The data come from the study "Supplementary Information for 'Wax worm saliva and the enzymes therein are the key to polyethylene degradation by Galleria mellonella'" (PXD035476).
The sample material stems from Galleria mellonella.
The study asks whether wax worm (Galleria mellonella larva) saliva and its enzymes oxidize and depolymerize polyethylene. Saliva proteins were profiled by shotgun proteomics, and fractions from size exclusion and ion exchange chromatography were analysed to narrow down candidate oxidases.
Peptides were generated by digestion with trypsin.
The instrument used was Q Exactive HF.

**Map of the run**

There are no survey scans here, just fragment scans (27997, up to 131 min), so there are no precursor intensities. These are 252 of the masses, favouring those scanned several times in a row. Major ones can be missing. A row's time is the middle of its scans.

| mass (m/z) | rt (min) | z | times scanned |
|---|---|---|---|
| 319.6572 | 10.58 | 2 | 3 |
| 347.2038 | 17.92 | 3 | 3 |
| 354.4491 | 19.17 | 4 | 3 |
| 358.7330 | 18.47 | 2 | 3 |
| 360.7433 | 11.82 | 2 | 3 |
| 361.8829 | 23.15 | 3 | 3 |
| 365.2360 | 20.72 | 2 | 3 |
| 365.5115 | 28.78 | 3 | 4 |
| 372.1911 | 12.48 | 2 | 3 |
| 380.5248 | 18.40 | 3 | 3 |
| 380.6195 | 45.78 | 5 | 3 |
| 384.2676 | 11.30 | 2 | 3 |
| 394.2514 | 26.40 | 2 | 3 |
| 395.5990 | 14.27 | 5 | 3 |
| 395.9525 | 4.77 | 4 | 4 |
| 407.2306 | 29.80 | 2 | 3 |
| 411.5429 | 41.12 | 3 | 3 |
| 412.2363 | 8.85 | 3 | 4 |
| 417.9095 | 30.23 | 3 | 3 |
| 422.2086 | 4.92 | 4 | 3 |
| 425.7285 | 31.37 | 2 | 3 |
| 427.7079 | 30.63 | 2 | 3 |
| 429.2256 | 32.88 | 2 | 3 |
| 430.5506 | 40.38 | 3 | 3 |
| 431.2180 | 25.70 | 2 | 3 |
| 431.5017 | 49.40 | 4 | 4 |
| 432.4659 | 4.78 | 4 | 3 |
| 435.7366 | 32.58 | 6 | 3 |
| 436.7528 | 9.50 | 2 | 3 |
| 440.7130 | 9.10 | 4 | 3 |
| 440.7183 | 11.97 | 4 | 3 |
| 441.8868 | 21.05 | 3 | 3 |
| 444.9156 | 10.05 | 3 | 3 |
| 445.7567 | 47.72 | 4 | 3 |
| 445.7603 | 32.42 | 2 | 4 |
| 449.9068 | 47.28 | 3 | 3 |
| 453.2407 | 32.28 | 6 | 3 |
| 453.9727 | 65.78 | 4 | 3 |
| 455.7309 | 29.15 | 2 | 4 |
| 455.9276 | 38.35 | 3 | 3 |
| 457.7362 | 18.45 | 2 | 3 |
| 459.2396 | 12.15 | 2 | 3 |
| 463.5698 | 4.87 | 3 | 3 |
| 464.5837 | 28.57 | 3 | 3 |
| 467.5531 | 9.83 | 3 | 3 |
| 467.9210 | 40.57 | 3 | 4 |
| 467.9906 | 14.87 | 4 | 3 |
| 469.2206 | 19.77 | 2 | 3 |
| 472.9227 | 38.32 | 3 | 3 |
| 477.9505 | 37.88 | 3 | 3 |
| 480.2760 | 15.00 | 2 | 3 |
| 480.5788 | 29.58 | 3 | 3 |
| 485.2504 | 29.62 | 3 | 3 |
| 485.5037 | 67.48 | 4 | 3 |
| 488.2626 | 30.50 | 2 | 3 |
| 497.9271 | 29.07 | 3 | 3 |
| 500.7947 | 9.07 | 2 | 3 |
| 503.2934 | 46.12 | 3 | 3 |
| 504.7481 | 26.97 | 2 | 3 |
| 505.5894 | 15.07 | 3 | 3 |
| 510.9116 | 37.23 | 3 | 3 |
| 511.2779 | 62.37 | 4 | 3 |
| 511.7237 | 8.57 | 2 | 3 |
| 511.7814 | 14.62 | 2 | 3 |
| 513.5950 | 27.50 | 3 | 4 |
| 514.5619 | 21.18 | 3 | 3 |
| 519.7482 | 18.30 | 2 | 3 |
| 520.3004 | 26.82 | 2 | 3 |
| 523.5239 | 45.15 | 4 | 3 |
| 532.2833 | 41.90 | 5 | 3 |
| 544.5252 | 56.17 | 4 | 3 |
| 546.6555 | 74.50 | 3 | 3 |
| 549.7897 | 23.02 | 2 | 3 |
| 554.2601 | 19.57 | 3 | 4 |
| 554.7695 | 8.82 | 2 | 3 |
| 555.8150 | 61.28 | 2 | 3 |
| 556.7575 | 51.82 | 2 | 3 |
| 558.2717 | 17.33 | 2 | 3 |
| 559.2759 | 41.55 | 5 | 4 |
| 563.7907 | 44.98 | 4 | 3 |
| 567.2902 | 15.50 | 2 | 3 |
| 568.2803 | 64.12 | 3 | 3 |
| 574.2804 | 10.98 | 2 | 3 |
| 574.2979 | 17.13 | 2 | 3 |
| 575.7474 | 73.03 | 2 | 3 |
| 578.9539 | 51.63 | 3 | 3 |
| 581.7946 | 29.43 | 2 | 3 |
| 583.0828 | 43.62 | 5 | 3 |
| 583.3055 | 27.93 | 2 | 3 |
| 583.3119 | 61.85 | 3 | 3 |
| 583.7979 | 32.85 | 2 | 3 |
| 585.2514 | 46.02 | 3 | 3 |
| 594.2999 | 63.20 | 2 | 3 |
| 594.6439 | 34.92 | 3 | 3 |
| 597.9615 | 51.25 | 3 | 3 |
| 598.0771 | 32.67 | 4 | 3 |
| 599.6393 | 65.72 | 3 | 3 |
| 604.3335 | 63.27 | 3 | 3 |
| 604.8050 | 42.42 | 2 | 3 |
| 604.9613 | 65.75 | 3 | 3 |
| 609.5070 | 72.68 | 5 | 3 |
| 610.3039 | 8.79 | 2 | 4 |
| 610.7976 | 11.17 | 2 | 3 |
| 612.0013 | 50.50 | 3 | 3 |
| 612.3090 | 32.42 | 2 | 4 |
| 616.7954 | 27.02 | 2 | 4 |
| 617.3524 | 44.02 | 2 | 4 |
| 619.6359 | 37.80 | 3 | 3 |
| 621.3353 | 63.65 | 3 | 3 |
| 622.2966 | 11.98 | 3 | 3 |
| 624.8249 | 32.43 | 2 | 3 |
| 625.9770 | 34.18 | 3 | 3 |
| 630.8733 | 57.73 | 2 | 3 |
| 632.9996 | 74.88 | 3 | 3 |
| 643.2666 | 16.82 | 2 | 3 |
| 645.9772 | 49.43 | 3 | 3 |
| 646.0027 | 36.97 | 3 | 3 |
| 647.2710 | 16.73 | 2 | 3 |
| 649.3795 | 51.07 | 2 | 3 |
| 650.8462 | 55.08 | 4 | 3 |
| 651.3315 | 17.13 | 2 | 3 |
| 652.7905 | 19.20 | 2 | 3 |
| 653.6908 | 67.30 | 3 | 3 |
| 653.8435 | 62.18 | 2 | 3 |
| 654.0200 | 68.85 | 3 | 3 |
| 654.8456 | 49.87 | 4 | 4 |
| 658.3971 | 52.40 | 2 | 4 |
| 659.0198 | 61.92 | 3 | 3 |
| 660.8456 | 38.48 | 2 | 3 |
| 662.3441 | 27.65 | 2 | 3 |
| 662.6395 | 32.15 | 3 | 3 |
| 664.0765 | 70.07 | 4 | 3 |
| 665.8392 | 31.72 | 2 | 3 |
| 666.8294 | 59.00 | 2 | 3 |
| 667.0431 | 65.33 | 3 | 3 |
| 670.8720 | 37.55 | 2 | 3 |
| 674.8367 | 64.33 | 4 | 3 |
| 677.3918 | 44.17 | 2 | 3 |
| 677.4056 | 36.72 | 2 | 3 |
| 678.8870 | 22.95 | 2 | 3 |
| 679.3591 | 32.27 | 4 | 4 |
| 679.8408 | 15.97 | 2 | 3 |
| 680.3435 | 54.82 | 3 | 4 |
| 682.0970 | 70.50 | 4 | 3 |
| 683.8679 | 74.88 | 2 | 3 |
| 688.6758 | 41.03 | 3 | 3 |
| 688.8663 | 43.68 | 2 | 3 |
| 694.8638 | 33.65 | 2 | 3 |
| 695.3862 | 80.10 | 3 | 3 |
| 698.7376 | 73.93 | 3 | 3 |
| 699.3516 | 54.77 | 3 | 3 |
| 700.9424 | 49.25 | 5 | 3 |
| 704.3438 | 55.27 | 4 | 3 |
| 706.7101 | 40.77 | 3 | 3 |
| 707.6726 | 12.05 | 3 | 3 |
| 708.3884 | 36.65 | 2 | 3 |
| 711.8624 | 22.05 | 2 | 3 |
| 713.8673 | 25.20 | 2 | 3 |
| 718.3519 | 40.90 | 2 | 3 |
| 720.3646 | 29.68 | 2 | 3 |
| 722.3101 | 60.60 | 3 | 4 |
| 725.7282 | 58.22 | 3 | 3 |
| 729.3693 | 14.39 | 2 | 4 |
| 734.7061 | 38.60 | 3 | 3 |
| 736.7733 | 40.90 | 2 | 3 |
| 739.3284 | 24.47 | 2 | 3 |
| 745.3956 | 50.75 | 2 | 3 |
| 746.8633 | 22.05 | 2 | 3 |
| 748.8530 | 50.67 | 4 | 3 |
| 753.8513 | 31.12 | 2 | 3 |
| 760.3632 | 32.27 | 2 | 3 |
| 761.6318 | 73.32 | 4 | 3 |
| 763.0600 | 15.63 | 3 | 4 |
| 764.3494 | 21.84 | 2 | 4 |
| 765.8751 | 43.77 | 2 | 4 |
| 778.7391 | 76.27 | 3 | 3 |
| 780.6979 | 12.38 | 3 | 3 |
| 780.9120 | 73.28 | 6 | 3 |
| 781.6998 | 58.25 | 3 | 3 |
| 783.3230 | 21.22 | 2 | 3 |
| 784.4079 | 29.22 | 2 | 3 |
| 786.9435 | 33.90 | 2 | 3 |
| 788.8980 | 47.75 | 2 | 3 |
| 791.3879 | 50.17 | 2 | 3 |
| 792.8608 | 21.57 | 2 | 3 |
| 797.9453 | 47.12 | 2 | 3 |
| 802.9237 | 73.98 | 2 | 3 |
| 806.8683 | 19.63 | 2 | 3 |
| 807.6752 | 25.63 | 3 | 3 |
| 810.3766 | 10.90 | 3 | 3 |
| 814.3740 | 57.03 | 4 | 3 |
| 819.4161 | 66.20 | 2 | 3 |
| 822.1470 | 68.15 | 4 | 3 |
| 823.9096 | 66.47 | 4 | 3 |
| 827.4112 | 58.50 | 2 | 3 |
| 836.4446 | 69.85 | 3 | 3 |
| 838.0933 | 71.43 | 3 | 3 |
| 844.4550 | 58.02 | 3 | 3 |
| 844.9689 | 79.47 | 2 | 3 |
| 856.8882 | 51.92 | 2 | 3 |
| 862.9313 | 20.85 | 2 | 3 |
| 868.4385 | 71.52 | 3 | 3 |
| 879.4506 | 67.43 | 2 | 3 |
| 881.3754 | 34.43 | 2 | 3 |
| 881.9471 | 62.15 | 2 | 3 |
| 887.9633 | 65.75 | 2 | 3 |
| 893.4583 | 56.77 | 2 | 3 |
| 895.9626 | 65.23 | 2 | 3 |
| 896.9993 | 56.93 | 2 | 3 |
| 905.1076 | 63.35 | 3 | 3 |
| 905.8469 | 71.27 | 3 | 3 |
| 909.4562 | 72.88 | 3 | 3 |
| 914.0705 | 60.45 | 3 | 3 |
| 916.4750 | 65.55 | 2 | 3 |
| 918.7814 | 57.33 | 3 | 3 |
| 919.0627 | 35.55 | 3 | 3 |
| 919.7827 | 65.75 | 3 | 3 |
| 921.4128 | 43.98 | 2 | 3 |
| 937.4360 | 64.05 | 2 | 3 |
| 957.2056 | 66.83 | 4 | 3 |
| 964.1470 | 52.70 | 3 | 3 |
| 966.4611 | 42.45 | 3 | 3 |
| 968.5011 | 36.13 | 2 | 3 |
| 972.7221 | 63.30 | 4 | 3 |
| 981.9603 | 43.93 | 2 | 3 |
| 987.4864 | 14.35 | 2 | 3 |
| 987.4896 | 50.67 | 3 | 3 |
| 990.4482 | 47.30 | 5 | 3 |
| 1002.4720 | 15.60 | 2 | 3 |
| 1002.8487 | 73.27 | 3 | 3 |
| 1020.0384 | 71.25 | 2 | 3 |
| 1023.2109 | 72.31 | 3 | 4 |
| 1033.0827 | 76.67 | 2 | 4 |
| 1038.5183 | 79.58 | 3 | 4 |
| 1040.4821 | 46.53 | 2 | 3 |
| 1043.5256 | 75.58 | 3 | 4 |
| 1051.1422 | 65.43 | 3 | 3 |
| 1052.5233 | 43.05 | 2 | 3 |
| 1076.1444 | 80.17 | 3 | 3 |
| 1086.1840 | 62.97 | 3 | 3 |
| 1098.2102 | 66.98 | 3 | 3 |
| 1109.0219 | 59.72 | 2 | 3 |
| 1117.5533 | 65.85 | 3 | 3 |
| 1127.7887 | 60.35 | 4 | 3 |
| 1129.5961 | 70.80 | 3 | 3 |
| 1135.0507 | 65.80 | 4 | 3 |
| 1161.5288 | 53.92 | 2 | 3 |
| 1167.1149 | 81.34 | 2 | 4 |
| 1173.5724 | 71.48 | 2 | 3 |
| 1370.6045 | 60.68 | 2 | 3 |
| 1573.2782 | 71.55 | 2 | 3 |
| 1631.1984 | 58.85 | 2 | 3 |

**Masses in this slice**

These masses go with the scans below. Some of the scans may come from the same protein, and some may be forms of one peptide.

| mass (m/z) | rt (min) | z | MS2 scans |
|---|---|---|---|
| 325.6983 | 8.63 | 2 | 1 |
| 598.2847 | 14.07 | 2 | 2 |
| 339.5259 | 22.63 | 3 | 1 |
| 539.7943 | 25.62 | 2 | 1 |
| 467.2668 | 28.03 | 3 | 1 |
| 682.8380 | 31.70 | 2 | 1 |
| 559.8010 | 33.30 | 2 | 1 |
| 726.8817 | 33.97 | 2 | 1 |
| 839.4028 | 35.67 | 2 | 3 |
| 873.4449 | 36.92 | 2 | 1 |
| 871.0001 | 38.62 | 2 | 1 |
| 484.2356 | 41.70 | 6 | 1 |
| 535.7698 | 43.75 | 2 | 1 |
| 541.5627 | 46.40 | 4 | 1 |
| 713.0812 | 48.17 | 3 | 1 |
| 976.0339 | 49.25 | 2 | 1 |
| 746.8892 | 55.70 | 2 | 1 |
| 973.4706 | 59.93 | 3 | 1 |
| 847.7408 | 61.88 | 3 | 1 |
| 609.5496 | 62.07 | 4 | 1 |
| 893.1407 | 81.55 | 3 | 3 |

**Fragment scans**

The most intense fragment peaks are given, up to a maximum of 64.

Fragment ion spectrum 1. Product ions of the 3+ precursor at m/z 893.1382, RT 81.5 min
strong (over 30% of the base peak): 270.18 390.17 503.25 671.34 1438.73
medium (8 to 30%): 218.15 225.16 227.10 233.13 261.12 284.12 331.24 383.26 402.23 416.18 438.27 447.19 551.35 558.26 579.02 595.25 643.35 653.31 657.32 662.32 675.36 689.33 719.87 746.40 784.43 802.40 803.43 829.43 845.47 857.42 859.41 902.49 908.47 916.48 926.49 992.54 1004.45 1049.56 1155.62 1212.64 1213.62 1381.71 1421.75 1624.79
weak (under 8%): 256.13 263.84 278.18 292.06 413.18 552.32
Proposed peptide: unknown

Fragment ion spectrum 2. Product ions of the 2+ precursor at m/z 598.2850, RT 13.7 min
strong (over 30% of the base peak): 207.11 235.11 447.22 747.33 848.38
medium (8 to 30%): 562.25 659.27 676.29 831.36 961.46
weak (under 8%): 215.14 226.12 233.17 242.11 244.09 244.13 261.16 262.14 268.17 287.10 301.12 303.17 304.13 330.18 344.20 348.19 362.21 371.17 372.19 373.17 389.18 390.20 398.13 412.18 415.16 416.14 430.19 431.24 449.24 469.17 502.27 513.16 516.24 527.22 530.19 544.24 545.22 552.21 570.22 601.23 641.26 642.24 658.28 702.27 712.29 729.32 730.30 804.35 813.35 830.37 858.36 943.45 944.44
Proposed peptide: AYIATGEPMDK
Chance of being right: 45%
Close rivals: none
Source protein: dTTP/UTP pyrophosphatase-like (LOC113519214, A0A6J1WV97), if the peptide is right
Fragment matches: 262.14 = y2 | 676.29 = y6 | 389.18 = y7(2+) | 848.38 = y8 | 961.46 = y9 | 235.11 = b2 | 348.19 = b3 | 244.13 = y2-H2O | 658.28 = y6-H2O | 659.27 = y6-NH3 | 830.37 = y8-H2O | 831.36 = y8-NH3 | 943.45 = y9-H2O | 944.44 = y9-NH3 | 330.18 = b3-H2O | 502.27 = b5-H2O | 207.11 = a2 | 449.24 = YIAT internal

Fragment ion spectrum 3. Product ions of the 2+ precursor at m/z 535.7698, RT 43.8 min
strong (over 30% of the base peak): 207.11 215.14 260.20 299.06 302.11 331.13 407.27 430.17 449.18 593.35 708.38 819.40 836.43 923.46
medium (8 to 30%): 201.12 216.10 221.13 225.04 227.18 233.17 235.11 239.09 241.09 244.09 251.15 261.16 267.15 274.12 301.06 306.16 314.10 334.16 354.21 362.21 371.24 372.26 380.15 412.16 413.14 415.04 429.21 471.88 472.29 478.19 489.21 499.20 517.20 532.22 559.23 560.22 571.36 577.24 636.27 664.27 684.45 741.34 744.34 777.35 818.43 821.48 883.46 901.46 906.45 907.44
Proposed peptide: FSQDWFIK
Chance of being right: 99%
Close rivals: none
Source protein: Palmitoyl-protein thioesterase 1 (LOC113521544, A0A6J1X1C5)
Fragment matches: 260.20 = y2 | 407.27 = y3 | 593.35 = y4 | 708.38 = y5 | 836.43 = y6 | 923.46 = y7 | 235.11 = b2 | 478.19 = b4 | 664.27 = b5 | 818.43 = y6-H2O | 906.45 = y7-NH3 | 207.11 = a2 | 331.13 = SQD internal | 430.17 = QDW internal | 449.18 = DWF internal | 517.20 = SQDW internal | 577.24 = QDWF internal

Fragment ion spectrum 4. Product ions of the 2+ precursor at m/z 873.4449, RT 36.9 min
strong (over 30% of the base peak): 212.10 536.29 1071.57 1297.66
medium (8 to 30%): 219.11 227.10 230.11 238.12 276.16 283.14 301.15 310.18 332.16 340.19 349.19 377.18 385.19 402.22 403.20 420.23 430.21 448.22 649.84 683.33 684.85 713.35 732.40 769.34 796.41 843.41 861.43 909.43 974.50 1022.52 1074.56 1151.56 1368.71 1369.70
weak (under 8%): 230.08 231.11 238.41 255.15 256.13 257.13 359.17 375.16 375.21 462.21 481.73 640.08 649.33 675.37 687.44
Proposed peptide: GTAFAPEPLEGGSAAIEK isolated at M+1
Chance of being right: 99%
Close rivals: none
Source protein: Electron transfer flavoprotein subunit alpha (LOC113518088, A0A6J1WZV6)
Fragment matches: 276.16 = y2 | 675.37 = y7 | 732.40 = y8 | 861.43 = y9 | 974.50 = y10 | 1071.57 = y11 | 536.29 = y11(2+) | 1297.66 = y13 | 649.33 = y13(2+) | 1368.71 = y14 | 684.85 = y14(2+) | 230.11 = b3 | 377.18 = b4 | 448.22 = b5 | 843.41 = y9-H2O | 212.10 = b3-H2O | 359.17 = b4-H2O | 430.21 = b5-H2O | 349.19 = a4 | 420.23 = a5 | 219.11 = AF internal | 227.10 = PE internal | 340.19 = EPL internal | 649.84 = y13(2+) iso1

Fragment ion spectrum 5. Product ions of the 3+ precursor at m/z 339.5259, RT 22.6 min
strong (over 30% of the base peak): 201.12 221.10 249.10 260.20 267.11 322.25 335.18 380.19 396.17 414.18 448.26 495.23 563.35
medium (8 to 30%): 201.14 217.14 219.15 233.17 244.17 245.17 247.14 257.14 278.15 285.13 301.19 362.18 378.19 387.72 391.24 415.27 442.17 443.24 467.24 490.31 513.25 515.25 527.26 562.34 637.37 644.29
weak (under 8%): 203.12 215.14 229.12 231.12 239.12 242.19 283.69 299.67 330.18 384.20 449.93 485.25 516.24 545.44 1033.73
Proposed peptide: LEHFVMIK
Chance of being right: 99%
Close rivals: none
Source protein: Palmitoyl-protein thioesterase 1 (LOC113521544, A0A6J1X1C5)
Fragment matches: 260.20 = y2 | 391.24 = y3 | 490.31 = y4 | 637.37 = y5 | 387.72 = y6(2+) | 380.19 = b3 | 527.26 = b4 | 242.19 = y2-H2O | 443.24 = y7-H2O(2+) | 362.18 = b3-H2O | 215.14 = a2

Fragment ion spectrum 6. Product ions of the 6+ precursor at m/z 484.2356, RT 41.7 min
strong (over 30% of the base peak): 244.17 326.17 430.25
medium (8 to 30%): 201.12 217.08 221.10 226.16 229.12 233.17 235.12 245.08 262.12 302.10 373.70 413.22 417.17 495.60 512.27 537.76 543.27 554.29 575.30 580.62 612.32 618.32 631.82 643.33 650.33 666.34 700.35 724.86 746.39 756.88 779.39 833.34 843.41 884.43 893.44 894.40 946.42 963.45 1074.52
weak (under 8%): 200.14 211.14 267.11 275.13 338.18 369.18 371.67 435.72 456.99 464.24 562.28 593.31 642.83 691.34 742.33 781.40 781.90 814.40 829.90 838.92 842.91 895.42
Proposed peptide: no confident match

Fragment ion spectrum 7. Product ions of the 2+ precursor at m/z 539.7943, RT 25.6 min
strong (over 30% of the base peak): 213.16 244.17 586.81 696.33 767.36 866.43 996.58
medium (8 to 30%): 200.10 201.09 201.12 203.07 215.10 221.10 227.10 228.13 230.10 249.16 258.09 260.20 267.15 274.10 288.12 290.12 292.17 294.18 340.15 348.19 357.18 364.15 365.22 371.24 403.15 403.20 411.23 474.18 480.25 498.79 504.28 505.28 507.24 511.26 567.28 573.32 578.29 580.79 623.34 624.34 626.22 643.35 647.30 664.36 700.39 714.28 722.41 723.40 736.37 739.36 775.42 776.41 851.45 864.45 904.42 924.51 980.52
Proposed peptide: VLVAESDAFK
Chance of being right: 99%
Close rivals: none
Source protein: Electron transfer flavoprotein subunit alpha (LOC113518088, A0A6J1WZV6)
Fragment matches: 294.18 = y2 | 365.22 = y3 | 480.25 = y4 | 567.28 = y5 | 696.33 = y6 | 767.36 = y7 | 866.43 = y8 | 213.16 = b2 | 348.19 = y3-NH3 | 340.15 = y6-NH3(2+) | 274.10 = SDA internal | 288.12 = AES internal | 403.15 = AESD internal

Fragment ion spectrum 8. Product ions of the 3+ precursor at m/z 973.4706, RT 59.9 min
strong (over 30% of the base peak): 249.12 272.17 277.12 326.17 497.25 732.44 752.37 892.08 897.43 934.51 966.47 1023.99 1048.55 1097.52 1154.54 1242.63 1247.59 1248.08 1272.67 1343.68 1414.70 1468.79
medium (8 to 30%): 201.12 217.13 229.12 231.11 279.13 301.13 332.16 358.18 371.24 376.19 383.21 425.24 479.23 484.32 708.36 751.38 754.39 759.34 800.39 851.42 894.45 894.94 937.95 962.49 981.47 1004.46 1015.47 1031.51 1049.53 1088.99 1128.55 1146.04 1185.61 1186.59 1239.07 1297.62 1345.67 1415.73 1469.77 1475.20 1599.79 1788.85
Proposed peptide: DLPVWNFDGSSTGQATGHNSDTFLVPR
Chance of being right: 90%
Close rivals: none
Source protein: Glutamine synthetase (LOC113520997, A0A6J1WZ44)
Fragment matches: 272.17 = y2 | 371.24 = y3 | 484.32 = y4 | 732.44 = y6 | 934.51 = y8 | 1048.55 = y9 | 1185.61 = y10 | 1242.63 = y11 | 1343.68 = y12 | 1414.70 = y13 | 1599.79 = y15 | 800.39 = y15(2+) | 894.45 = y17(2+) | 937.95 = y18(2+) | 966.47 = y19(2+) | 1023.99 = y20(2+) | 1097.52 = y21(2+) | 1154.54 = y22(2+) | 1247.59 = y23(2+) | 897.43 = y25(3+) | 229.12 = b2 | 326.17 = b3 | 425.24 = b4 | 1031.51 = y9-NH3 | 1015.47 = y20-NH3(2+) | 1088.99 = y21-NH3(2+) | 1146.04 = y22-NH3(2+) | 1239.07 = y23-NH3(2+) | 201.12 = a2 | 231.11 = TF-H2O internal | 249.12 = TF internal | 301.13 = WN internal | 383.21 = PVW internal | 497.25 = PVWN internal

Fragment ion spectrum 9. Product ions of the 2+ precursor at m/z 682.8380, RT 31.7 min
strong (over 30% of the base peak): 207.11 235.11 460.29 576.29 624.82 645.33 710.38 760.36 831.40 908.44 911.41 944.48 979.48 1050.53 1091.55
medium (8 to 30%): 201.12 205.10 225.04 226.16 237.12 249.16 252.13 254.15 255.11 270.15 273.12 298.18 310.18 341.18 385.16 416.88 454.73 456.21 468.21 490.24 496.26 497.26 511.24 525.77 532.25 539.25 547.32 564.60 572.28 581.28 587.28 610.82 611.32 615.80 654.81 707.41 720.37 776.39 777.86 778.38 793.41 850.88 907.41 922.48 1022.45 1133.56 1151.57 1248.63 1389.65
Proposed peptide: GSQFLADINNER isolated at M+1
Chance of being right: 99%
Close rivals: none
Source protein: Palmitoyl-protein thioesterase 1 (LOC113521544, A0A6J1X1C5)
Fragment matches: 532.25 = y4 | 645.33 = y5 | 760.36 = y6 | 831.40 = y7 | 944.48 = y8 | 1091.55 = y9 | 273.12 = b3 | 255.11 = b3-H2O | 587.28 = b6-NH3

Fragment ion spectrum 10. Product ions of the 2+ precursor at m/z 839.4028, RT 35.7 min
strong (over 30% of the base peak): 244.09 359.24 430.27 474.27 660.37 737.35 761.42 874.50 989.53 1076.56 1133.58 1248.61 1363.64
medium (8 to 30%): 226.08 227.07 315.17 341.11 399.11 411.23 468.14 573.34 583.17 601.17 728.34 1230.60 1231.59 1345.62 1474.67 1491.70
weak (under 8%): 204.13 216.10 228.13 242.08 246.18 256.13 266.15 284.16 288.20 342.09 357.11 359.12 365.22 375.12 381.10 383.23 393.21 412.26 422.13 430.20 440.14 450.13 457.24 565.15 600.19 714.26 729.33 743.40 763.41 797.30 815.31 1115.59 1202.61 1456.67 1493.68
Proposed peptide: unidentified

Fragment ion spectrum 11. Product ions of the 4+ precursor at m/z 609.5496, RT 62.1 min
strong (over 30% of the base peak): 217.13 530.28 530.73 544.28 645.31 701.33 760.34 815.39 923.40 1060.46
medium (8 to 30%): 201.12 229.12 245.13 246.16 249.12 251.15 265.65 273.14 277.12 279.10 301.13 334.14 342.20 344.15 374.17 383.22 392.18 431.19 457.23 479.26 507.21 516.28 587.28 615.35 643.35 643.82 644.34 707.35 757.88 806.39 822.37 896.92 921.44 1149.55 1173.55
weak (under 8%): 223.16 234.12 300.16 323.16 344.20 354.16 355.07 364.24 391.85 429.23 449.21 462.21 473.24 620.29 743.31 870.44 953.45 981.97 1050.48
Proposed peptide: no reliable match

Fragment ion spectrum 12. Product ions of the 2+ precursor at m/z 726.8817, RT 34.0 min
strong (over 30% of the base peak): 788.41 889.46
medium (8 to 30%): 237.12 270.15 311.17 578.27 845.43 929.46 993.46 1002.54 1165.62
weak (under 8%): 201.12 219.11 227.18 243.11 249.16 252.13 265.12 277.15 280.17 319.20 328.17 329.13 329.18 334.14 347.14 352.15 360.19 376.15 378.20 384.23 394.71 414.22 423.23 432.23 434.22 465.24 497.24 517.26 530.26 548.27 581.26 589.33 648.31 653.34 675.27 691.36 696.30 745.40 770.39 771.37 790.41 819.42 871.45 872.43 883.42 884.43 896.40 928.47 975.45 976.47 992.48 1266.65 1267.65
Proposed peptide: VSTYLTPIGSC[Carbamidomethyl]VR
Chance of being right: 99%
Close rivals: none
Source protein: Uncharacterized protein LOC113512895 (LOC113512895, A0A6J1WMG2)
Fragment matches: 434.22 = y3 | 578.27 = y5 | 691.36 = y6 | 788.41 = y7 | 394.71 = y7(2+) | 889.46 = y8 | 1002.54 = y9 | 1266.65 = y11 | 871.45 = y8-H2O | 872.43 = y8-NH3 | 270.15 = b3-H2O | 237.12 = TY-CO internal | 249.16 = YL-CO internal | 265.12 = TY internal | 277.15 = YL internal | 329.13 = SC[Carbamidomethyl]V-H2O internal | 334.14 = STY-H2O internal | 347.14 = SC[Carbamidomethyl]V internal | 352.15 = STY internal | 360.19 = TYL-H2O internal | 378.20 = TYL internal | 465.24 = STYL internal | 1267.65 = y11 iso1

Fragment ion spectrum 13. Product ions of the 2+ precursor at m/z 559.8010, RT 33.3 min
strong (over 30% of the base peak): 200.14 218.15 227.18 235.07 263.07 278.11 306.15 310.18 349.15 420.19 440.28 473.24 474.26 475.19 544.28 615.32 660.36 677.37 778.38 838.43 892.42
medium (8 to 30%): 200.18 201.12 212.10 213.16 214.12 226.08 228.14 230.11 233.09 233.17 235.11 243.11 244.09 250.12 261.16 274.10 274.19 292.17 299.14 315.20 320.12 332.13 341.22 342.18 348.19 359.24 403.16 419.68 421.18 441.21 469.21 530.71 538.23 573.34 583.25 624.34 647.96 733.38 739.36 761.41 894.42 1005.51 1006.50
Proposed peptide: LLNYAAYYK
Chance of being right: 99%
Close rivals: none
Source protein: Palmitoyl-protein thioesterase 1 (LOC113521544, A0A6J1X1C5)
Fragment matches: 310.18 = y2 | 473.24 = y3 | 544.28 = y4 | 615.32 = y5 | 778.38 = y6 | 892.42 = y7 | 1005.51 = y8 | 227.18 = b2 | 341.22 = b3 | 292.17 = y2-H2O | 306.15 = YAA internal | 349.15 = NYA internal | 420.19 = NYAA internal | 469.21 = YAAY internal

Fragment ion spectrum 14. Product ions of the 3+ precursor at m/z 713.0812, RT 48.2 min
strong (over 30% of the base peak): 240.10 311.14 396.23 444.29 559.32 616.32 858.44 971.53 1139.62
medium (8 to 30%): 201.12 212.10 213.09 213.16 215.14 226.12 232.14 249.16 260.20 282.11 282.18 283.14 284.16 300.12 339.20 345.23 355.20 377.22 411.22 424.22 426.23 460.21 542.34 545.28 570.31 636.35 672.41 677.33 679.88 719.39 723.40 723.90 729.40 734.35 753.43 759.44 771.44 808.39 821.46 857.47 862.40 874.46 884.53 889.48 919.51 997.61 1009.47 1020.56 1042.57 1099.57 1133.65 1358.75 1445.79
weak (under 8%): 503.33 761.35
Proposed peptide: no peptide assigned

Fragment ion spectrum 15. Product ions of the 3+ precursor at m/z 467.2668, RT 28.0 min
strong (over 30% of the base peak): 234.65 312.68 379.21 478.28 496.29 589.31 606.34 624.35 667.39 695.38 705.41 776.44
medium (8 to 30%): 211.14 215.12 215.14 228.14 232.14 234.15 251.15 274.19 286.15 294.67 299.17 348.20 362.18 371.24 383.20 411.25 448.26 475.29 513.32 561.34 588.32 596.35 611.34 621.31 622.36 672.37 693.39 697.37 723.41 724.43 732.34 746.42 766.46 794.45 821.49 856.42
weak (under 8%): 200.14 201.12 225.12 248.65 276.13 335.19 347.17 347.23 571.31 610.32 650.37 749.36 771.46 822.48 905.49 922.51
Proposed peptide: REPIQAVQVFGR
Chance of being right: 99%
Close rivals: none
Source protein: Small ribosomal subunit protein uS9 (LOC113512011, A0A6J1WKW2)
Fragment matches: 232.14 = y2 | 379.21 = y3 | 478.28 = y4 | 606.34 = y5 | 705.41 = y6 | 776.44 = y7 | 286.15 = b2 | 383.20 = b3 | 496.29 = b4 | 248.65 = b4(2+) | 624.35 = b5 | 312.68 = b5(2+) | 695.38 = b6 | 348.20 = b6(2+) | 794.45 = b7 | 922.51 = b8 | 215.12 = y2-NH3 | 362.18 = y3-NH3 | 589.31 = y5-NH3 | 905.49 = b8-NH3 | 596.35 = a5 | 667.39 = a6 | 766.46 = a7 | 200.14 = VQ-CO internal | 211.14 = PI internal | 228.14 = VQ internal | 299.17 = QAV internal

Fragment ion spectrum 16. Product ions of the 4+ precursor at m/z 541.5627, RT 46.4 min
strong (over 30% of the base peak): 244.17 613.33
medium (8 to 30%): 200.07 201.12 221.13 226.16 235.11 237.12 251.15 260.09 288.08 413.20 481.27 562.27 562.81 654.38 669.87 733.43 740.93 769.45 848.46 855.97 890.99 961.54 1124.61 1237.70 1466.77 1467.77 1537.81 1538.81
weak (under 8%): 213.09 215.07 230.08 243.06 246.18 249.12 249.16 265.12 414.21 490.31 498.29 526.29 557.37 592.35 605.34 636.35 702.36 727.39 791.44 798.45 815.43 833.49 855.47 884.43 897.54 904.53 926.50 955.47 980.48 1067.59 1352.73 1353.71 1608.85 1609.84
Proposed peptide: VVLAANDGLYHLKPDSLIPK
Chance of being right: 90%
Close rivals: none
Source protein: Uncharacterized protein LOC113515816 (LOC113515816, A0A6J1WLU1)
Fragment matches: 244.17 = y2 | 557.37 = y5 | 769.45 = y7 | 897.54 = y8 | 740.93 = y13(2+) | 798.45 = y14(2+) | 855.47 = y15(2+) | 890.99 = y16(2+) | 926.50 = y17(2+) | 226.16 = y2-H2O | 654.38 = y6-H2O | 413.20 = PDSL internal | 414.21 = LYH internal | 526.29 = PDSLI internal | 855.97 = y15(2+) iso1

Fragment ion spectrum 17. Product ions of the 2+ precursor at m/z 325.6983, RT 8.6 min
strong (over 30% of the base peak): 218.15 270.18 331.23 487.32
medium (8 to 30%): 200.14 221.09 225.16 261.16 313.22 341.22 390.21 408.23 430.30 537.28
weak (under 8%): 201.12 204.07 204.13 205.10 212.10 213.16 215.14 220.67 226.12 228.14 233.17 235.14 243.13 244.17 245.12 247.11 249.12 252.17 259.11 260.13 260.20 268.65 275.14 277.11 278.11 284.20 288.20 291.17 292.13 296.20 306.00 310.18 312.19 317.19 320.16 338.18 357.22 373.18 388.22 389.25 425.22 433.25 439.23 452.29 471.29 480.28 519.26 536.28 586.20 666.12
Proposed peptide: no confident match

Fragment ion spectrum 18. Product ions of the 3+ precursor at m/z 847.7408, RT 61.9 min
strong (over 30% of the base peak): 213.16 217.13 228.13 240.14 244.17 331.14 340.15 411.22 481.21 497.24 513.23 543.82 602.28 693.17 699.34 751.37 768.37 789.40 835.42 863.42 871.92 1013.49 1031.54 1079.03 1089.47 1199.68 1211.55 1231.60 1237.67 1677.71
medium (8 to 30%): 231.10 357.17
Proposed peptide: IGC[Carbamidomethyl]LIN[Deamidated]NLDYATC[Carbamidomethyl]PVVFTEDPK isolated at M+1
Chance of being right: 25%
Close rivals: IGC[Carbamidomethyl]LINNLDYATC[Carbamidomethyl]PVVFTEDPK isolated at M+2 (20%); IGC[Carbamidomethyl]LINN[Deamidated]LDYATC[Carbamidomethyl]PVVFTEDPK isolated at M+1 (15%)
Source protein: Uncharacterized protein LOC113512895 (LOC113512895, A0A6J1WMG2), if the peptide is right
Fragment matches, taking the likeliest candidate: 244.17 = y2 | 835.42 = y7 | 1031.54 = y9 | 331.14 = b3 | 768.37 = b7-H2O

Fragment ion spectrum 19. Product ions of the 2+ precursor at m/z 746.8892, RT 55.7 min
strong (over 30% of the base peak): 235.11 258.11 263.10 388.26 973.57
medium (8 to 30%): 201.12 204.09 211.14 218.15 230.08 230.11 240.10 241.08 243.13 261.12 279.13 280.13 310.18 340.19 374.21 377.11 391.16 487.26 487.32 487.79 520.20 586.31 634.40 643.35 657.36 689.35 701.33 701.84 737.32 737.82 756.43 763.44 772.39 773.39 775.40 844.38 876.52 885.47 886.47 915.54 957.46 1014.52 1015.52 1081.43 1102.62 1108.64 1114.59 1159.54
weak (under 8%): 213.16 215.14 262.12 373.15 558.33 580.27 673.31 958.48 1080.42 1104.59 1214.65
Proposed peptide: DFQEPIEFVGIAK
Chance of being right: 99%
Close rivals: none
Source protein: Uncharacterized protein LOC113515816 (LOC113515816, A0A6J1WLU1)
Fragment matches: 218.15 = y2 | 388.26 = y4 | 487.32 = y5 | 763.44 = y7 | 876.52 = y8 | 973.57 = y9 | 1102.62 = y10 | 263.10 = b2 | 391.16 = b3 | 520.20 = b4 | 201.12 = y2-NH3 | 373.15 = b3-H2O | 235.11 = a2 | 211.14 = PI internal | 215.14 = IE-CO internal | 230.11 = QE-CO internal | 240.10 = QE-H2O internal | 243.13 = IE internal | 258.11 = QE internal | 340.19 = EPI internal | 487.26 = PIEF internal | 643.35 = PIEFVG internal

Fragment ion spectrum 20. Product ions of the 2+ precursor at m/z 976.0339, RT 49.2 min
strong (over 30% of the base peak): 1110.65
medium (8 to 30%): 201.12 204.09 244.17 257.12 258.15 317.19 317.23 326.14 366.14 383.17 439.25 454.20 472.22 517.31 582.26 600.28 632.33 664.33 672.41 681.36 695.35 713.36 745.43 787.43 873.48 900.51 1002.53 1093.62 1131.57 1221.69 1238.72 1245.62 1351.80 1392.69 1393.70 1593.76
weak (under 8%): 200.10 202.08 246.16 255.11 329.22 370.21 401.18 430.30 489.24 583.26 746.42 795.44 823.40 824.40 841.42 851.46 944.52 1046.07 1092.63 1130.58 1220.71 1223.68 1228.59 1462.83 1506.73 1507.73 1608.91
Proposed peptide: AGGSAGAQLQPLLDNQIGLK
Chance of being right: 99%
Close rivals: none
Source protein: Proteasome subunit beta type-1 (LOC113521658, A0A6J1X808)
Fragment matches: 430.30 = y4 | 672.41 = y6 | 787.43 = y7 | 900.51 = y8 | 1110.65 = y10 | 1238.72 = y11 | 1351.80 = y12 | 401.18 = b6 | 472.22 = b7 | 600.28 = b8 | 713.36 = b9 | 841.42 = b10 | 1393.70 = b15 | 1093.62 = y10-NH3 | 1220.71 = y11-H2O | 1221.69 = y11-NH3 | 1462.83 = y13-NH3 | 255.11 = b4-H2O | 326.14 = b5-H2O | 383.17 = b6-H2O | 454.20 = b7-H2O | 582.26 = b8-H2O | 695.35 = b9-H2O | 823.40 = b10-H2O | 824.40 = b10-NH3 | 200.10 = AQ internal | 202.08 = GGS internal | 257.12 = GAQ internal | 370.21 = QLQ internal | 439.25 = PLLD internal | 681.36 = PLLDNQ internal

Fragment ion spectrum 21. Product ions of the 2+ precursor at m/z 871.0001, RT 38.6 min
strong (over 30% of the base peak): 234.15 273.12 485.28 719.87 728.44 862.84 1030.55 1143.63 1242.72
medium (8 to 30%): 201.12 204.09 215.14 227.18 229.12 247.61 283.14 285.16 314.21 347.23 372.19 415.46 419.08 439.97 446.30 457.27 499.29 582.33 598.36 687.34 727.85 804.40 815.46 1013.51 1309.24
Proposed peptide: ILSGQVLTNSPNAVLSK
Chance of being right: 99%
Close rivals: none
Source protein: Glutamine synthetase (LOC113520997, A0A6J1WZ44)
Fragment matches: 234.15 = y2 | 347.23 = y3 | 446.30 = y4 | 728.44 = y7 | 815.46 = y8 | 1030.55 = y10 | 1143.63 = y11 | 1242.72 = y12 | 227.18 = b2 | 314.21 = b3 | 499.29 = b5 | 598.36 = b6 | 201.12 = LS internal | 215.14 = LT internal | 273.12 = SGQ internal | 283.14 = PNA internal | 285.16 = GQV internal | 372.19 = SGQV internal

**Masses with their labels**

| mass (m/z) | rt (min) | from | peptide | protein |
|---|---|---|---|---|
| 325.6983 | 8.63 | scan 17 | no label | - |
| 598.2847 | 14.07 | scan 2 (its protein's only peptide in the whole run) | AYIATGEPMDK (only a guess) | dTTP/UTP pyrophosphatase-like (A0A6J1WV97), if the peptide is right (rests on one peptide) |
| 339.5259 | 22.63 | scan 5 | LEHFVMIK | Palmitoyl-protein thioesterase 1 (A0A6J1X1C5) |
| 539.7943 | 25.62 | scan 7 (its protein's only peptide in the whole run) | VLVAESDAFK | Electron transfer flavoprotein subunit alpha (A0A6J1WZV6) (rests on one peptide) |
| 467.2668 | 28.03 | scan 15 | REPIQAVQVFGR | Small ribosomal subunit protein uS9 (A0A6J1WKW2) |
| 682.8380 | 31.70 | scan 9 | GSQFLADINNER isolated at M+1 | Palmitoyl-protein thioesterase 1 (A0A6J1X1C5) |
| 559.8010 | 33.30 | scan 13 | LLNYAAYYK | Palmitoyl-protein thioesterase 1 (A0A6J1X1C5) |
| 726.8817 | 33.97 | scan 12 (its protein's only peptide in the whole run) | VSTYLTPIGSC[Carbamidomethyl]VR | Uncharacterized protein LOC113512895 (A0A6J1WMG2) (rests on one peptide) |
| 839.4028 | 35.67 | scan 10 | no label | - |
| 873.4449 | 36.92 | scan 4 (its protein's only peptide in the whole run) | GTAFAPEPLEGGSAAIEK isolated at M+1 | Electron transfer flavoprotein subunit alpha (A0A6J1WZV6) (rests on one peptide) |
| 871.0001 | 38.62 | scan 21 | ILSGQVLTNSPNAVLSK | Glutamine synthetase (A0A6J1WZ44) |
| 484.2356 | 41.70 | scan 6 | no label | - |
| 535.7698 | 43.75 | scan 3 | FSQDWFIK | Palmitoyl-protein thioesterase 1 (A0A6J1X1C5) |
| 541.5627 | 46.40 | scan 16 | VVLAANDGLYHLKPDSLIPK | Uncharacterized protein LOC113515816 (A0A6J1WLU1) |
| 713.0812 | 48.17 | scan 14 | no label | - |
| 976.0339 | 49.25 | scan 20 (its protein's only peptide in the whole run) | AGGSAGAQLQPLLDNQIGLK | Proteasome subunit beta type-1 (A0A6J1X808) (rests on one peptide) |
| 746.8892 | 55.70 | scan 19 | DFQEPIEFVGIAK | Uncharacterized protein LOC113515816 (A0A6J1WLU1) |
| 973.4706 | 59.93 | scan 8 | DLPVWNFDGSSTGQATGHNSDTFLVPR | Glutamine synthetase (A0A6J1WZ44) |
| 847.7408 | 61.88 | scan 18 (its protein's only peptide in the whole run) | IGC[Carbamidomethyl]LIN[Deamidated]NLDYATC[Carbamidomethyl]PVVFTEDPK isolated at M+1 (only a guess) | Uncharacterized protein LOC113512895 (A0A6J1WMG2), if the peptide is right (rests on one peptide) |
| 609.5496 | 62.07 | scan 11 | no label | - |
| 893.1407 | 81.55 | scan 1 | no label | - |

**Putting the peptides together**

- Scans 3, 5, 9 and 13: 4 peptides of Palmitoyl-protein thioesterase 1 (LOC113521544, A0A6J1X1C5). These scans cover residues 154-162, 186-197, 210-217 and 280-287 of its 298 residues.
- Scans 4 and 7: 2 peptides of Electron transfer flavoprotein subunit alpha (LOC113518088, A0A6J1WZV6). These scans cover residues 74-83 and 168-185 of its 329 residues.
- Scans 8 and 21: 2 peptides of Glutamine synthetase (LOC113520997, A0A6J1WZ44). These scans cover residues 15-31 and 77-103 of its 383 residues.
- Scans 16 and 19: 2 peptides of Uncharacterized protein LOC113515816 (LOC113515816, A0A6J1WLU1). These scans cover residues 203-215 and 229-248 of its 284 residues.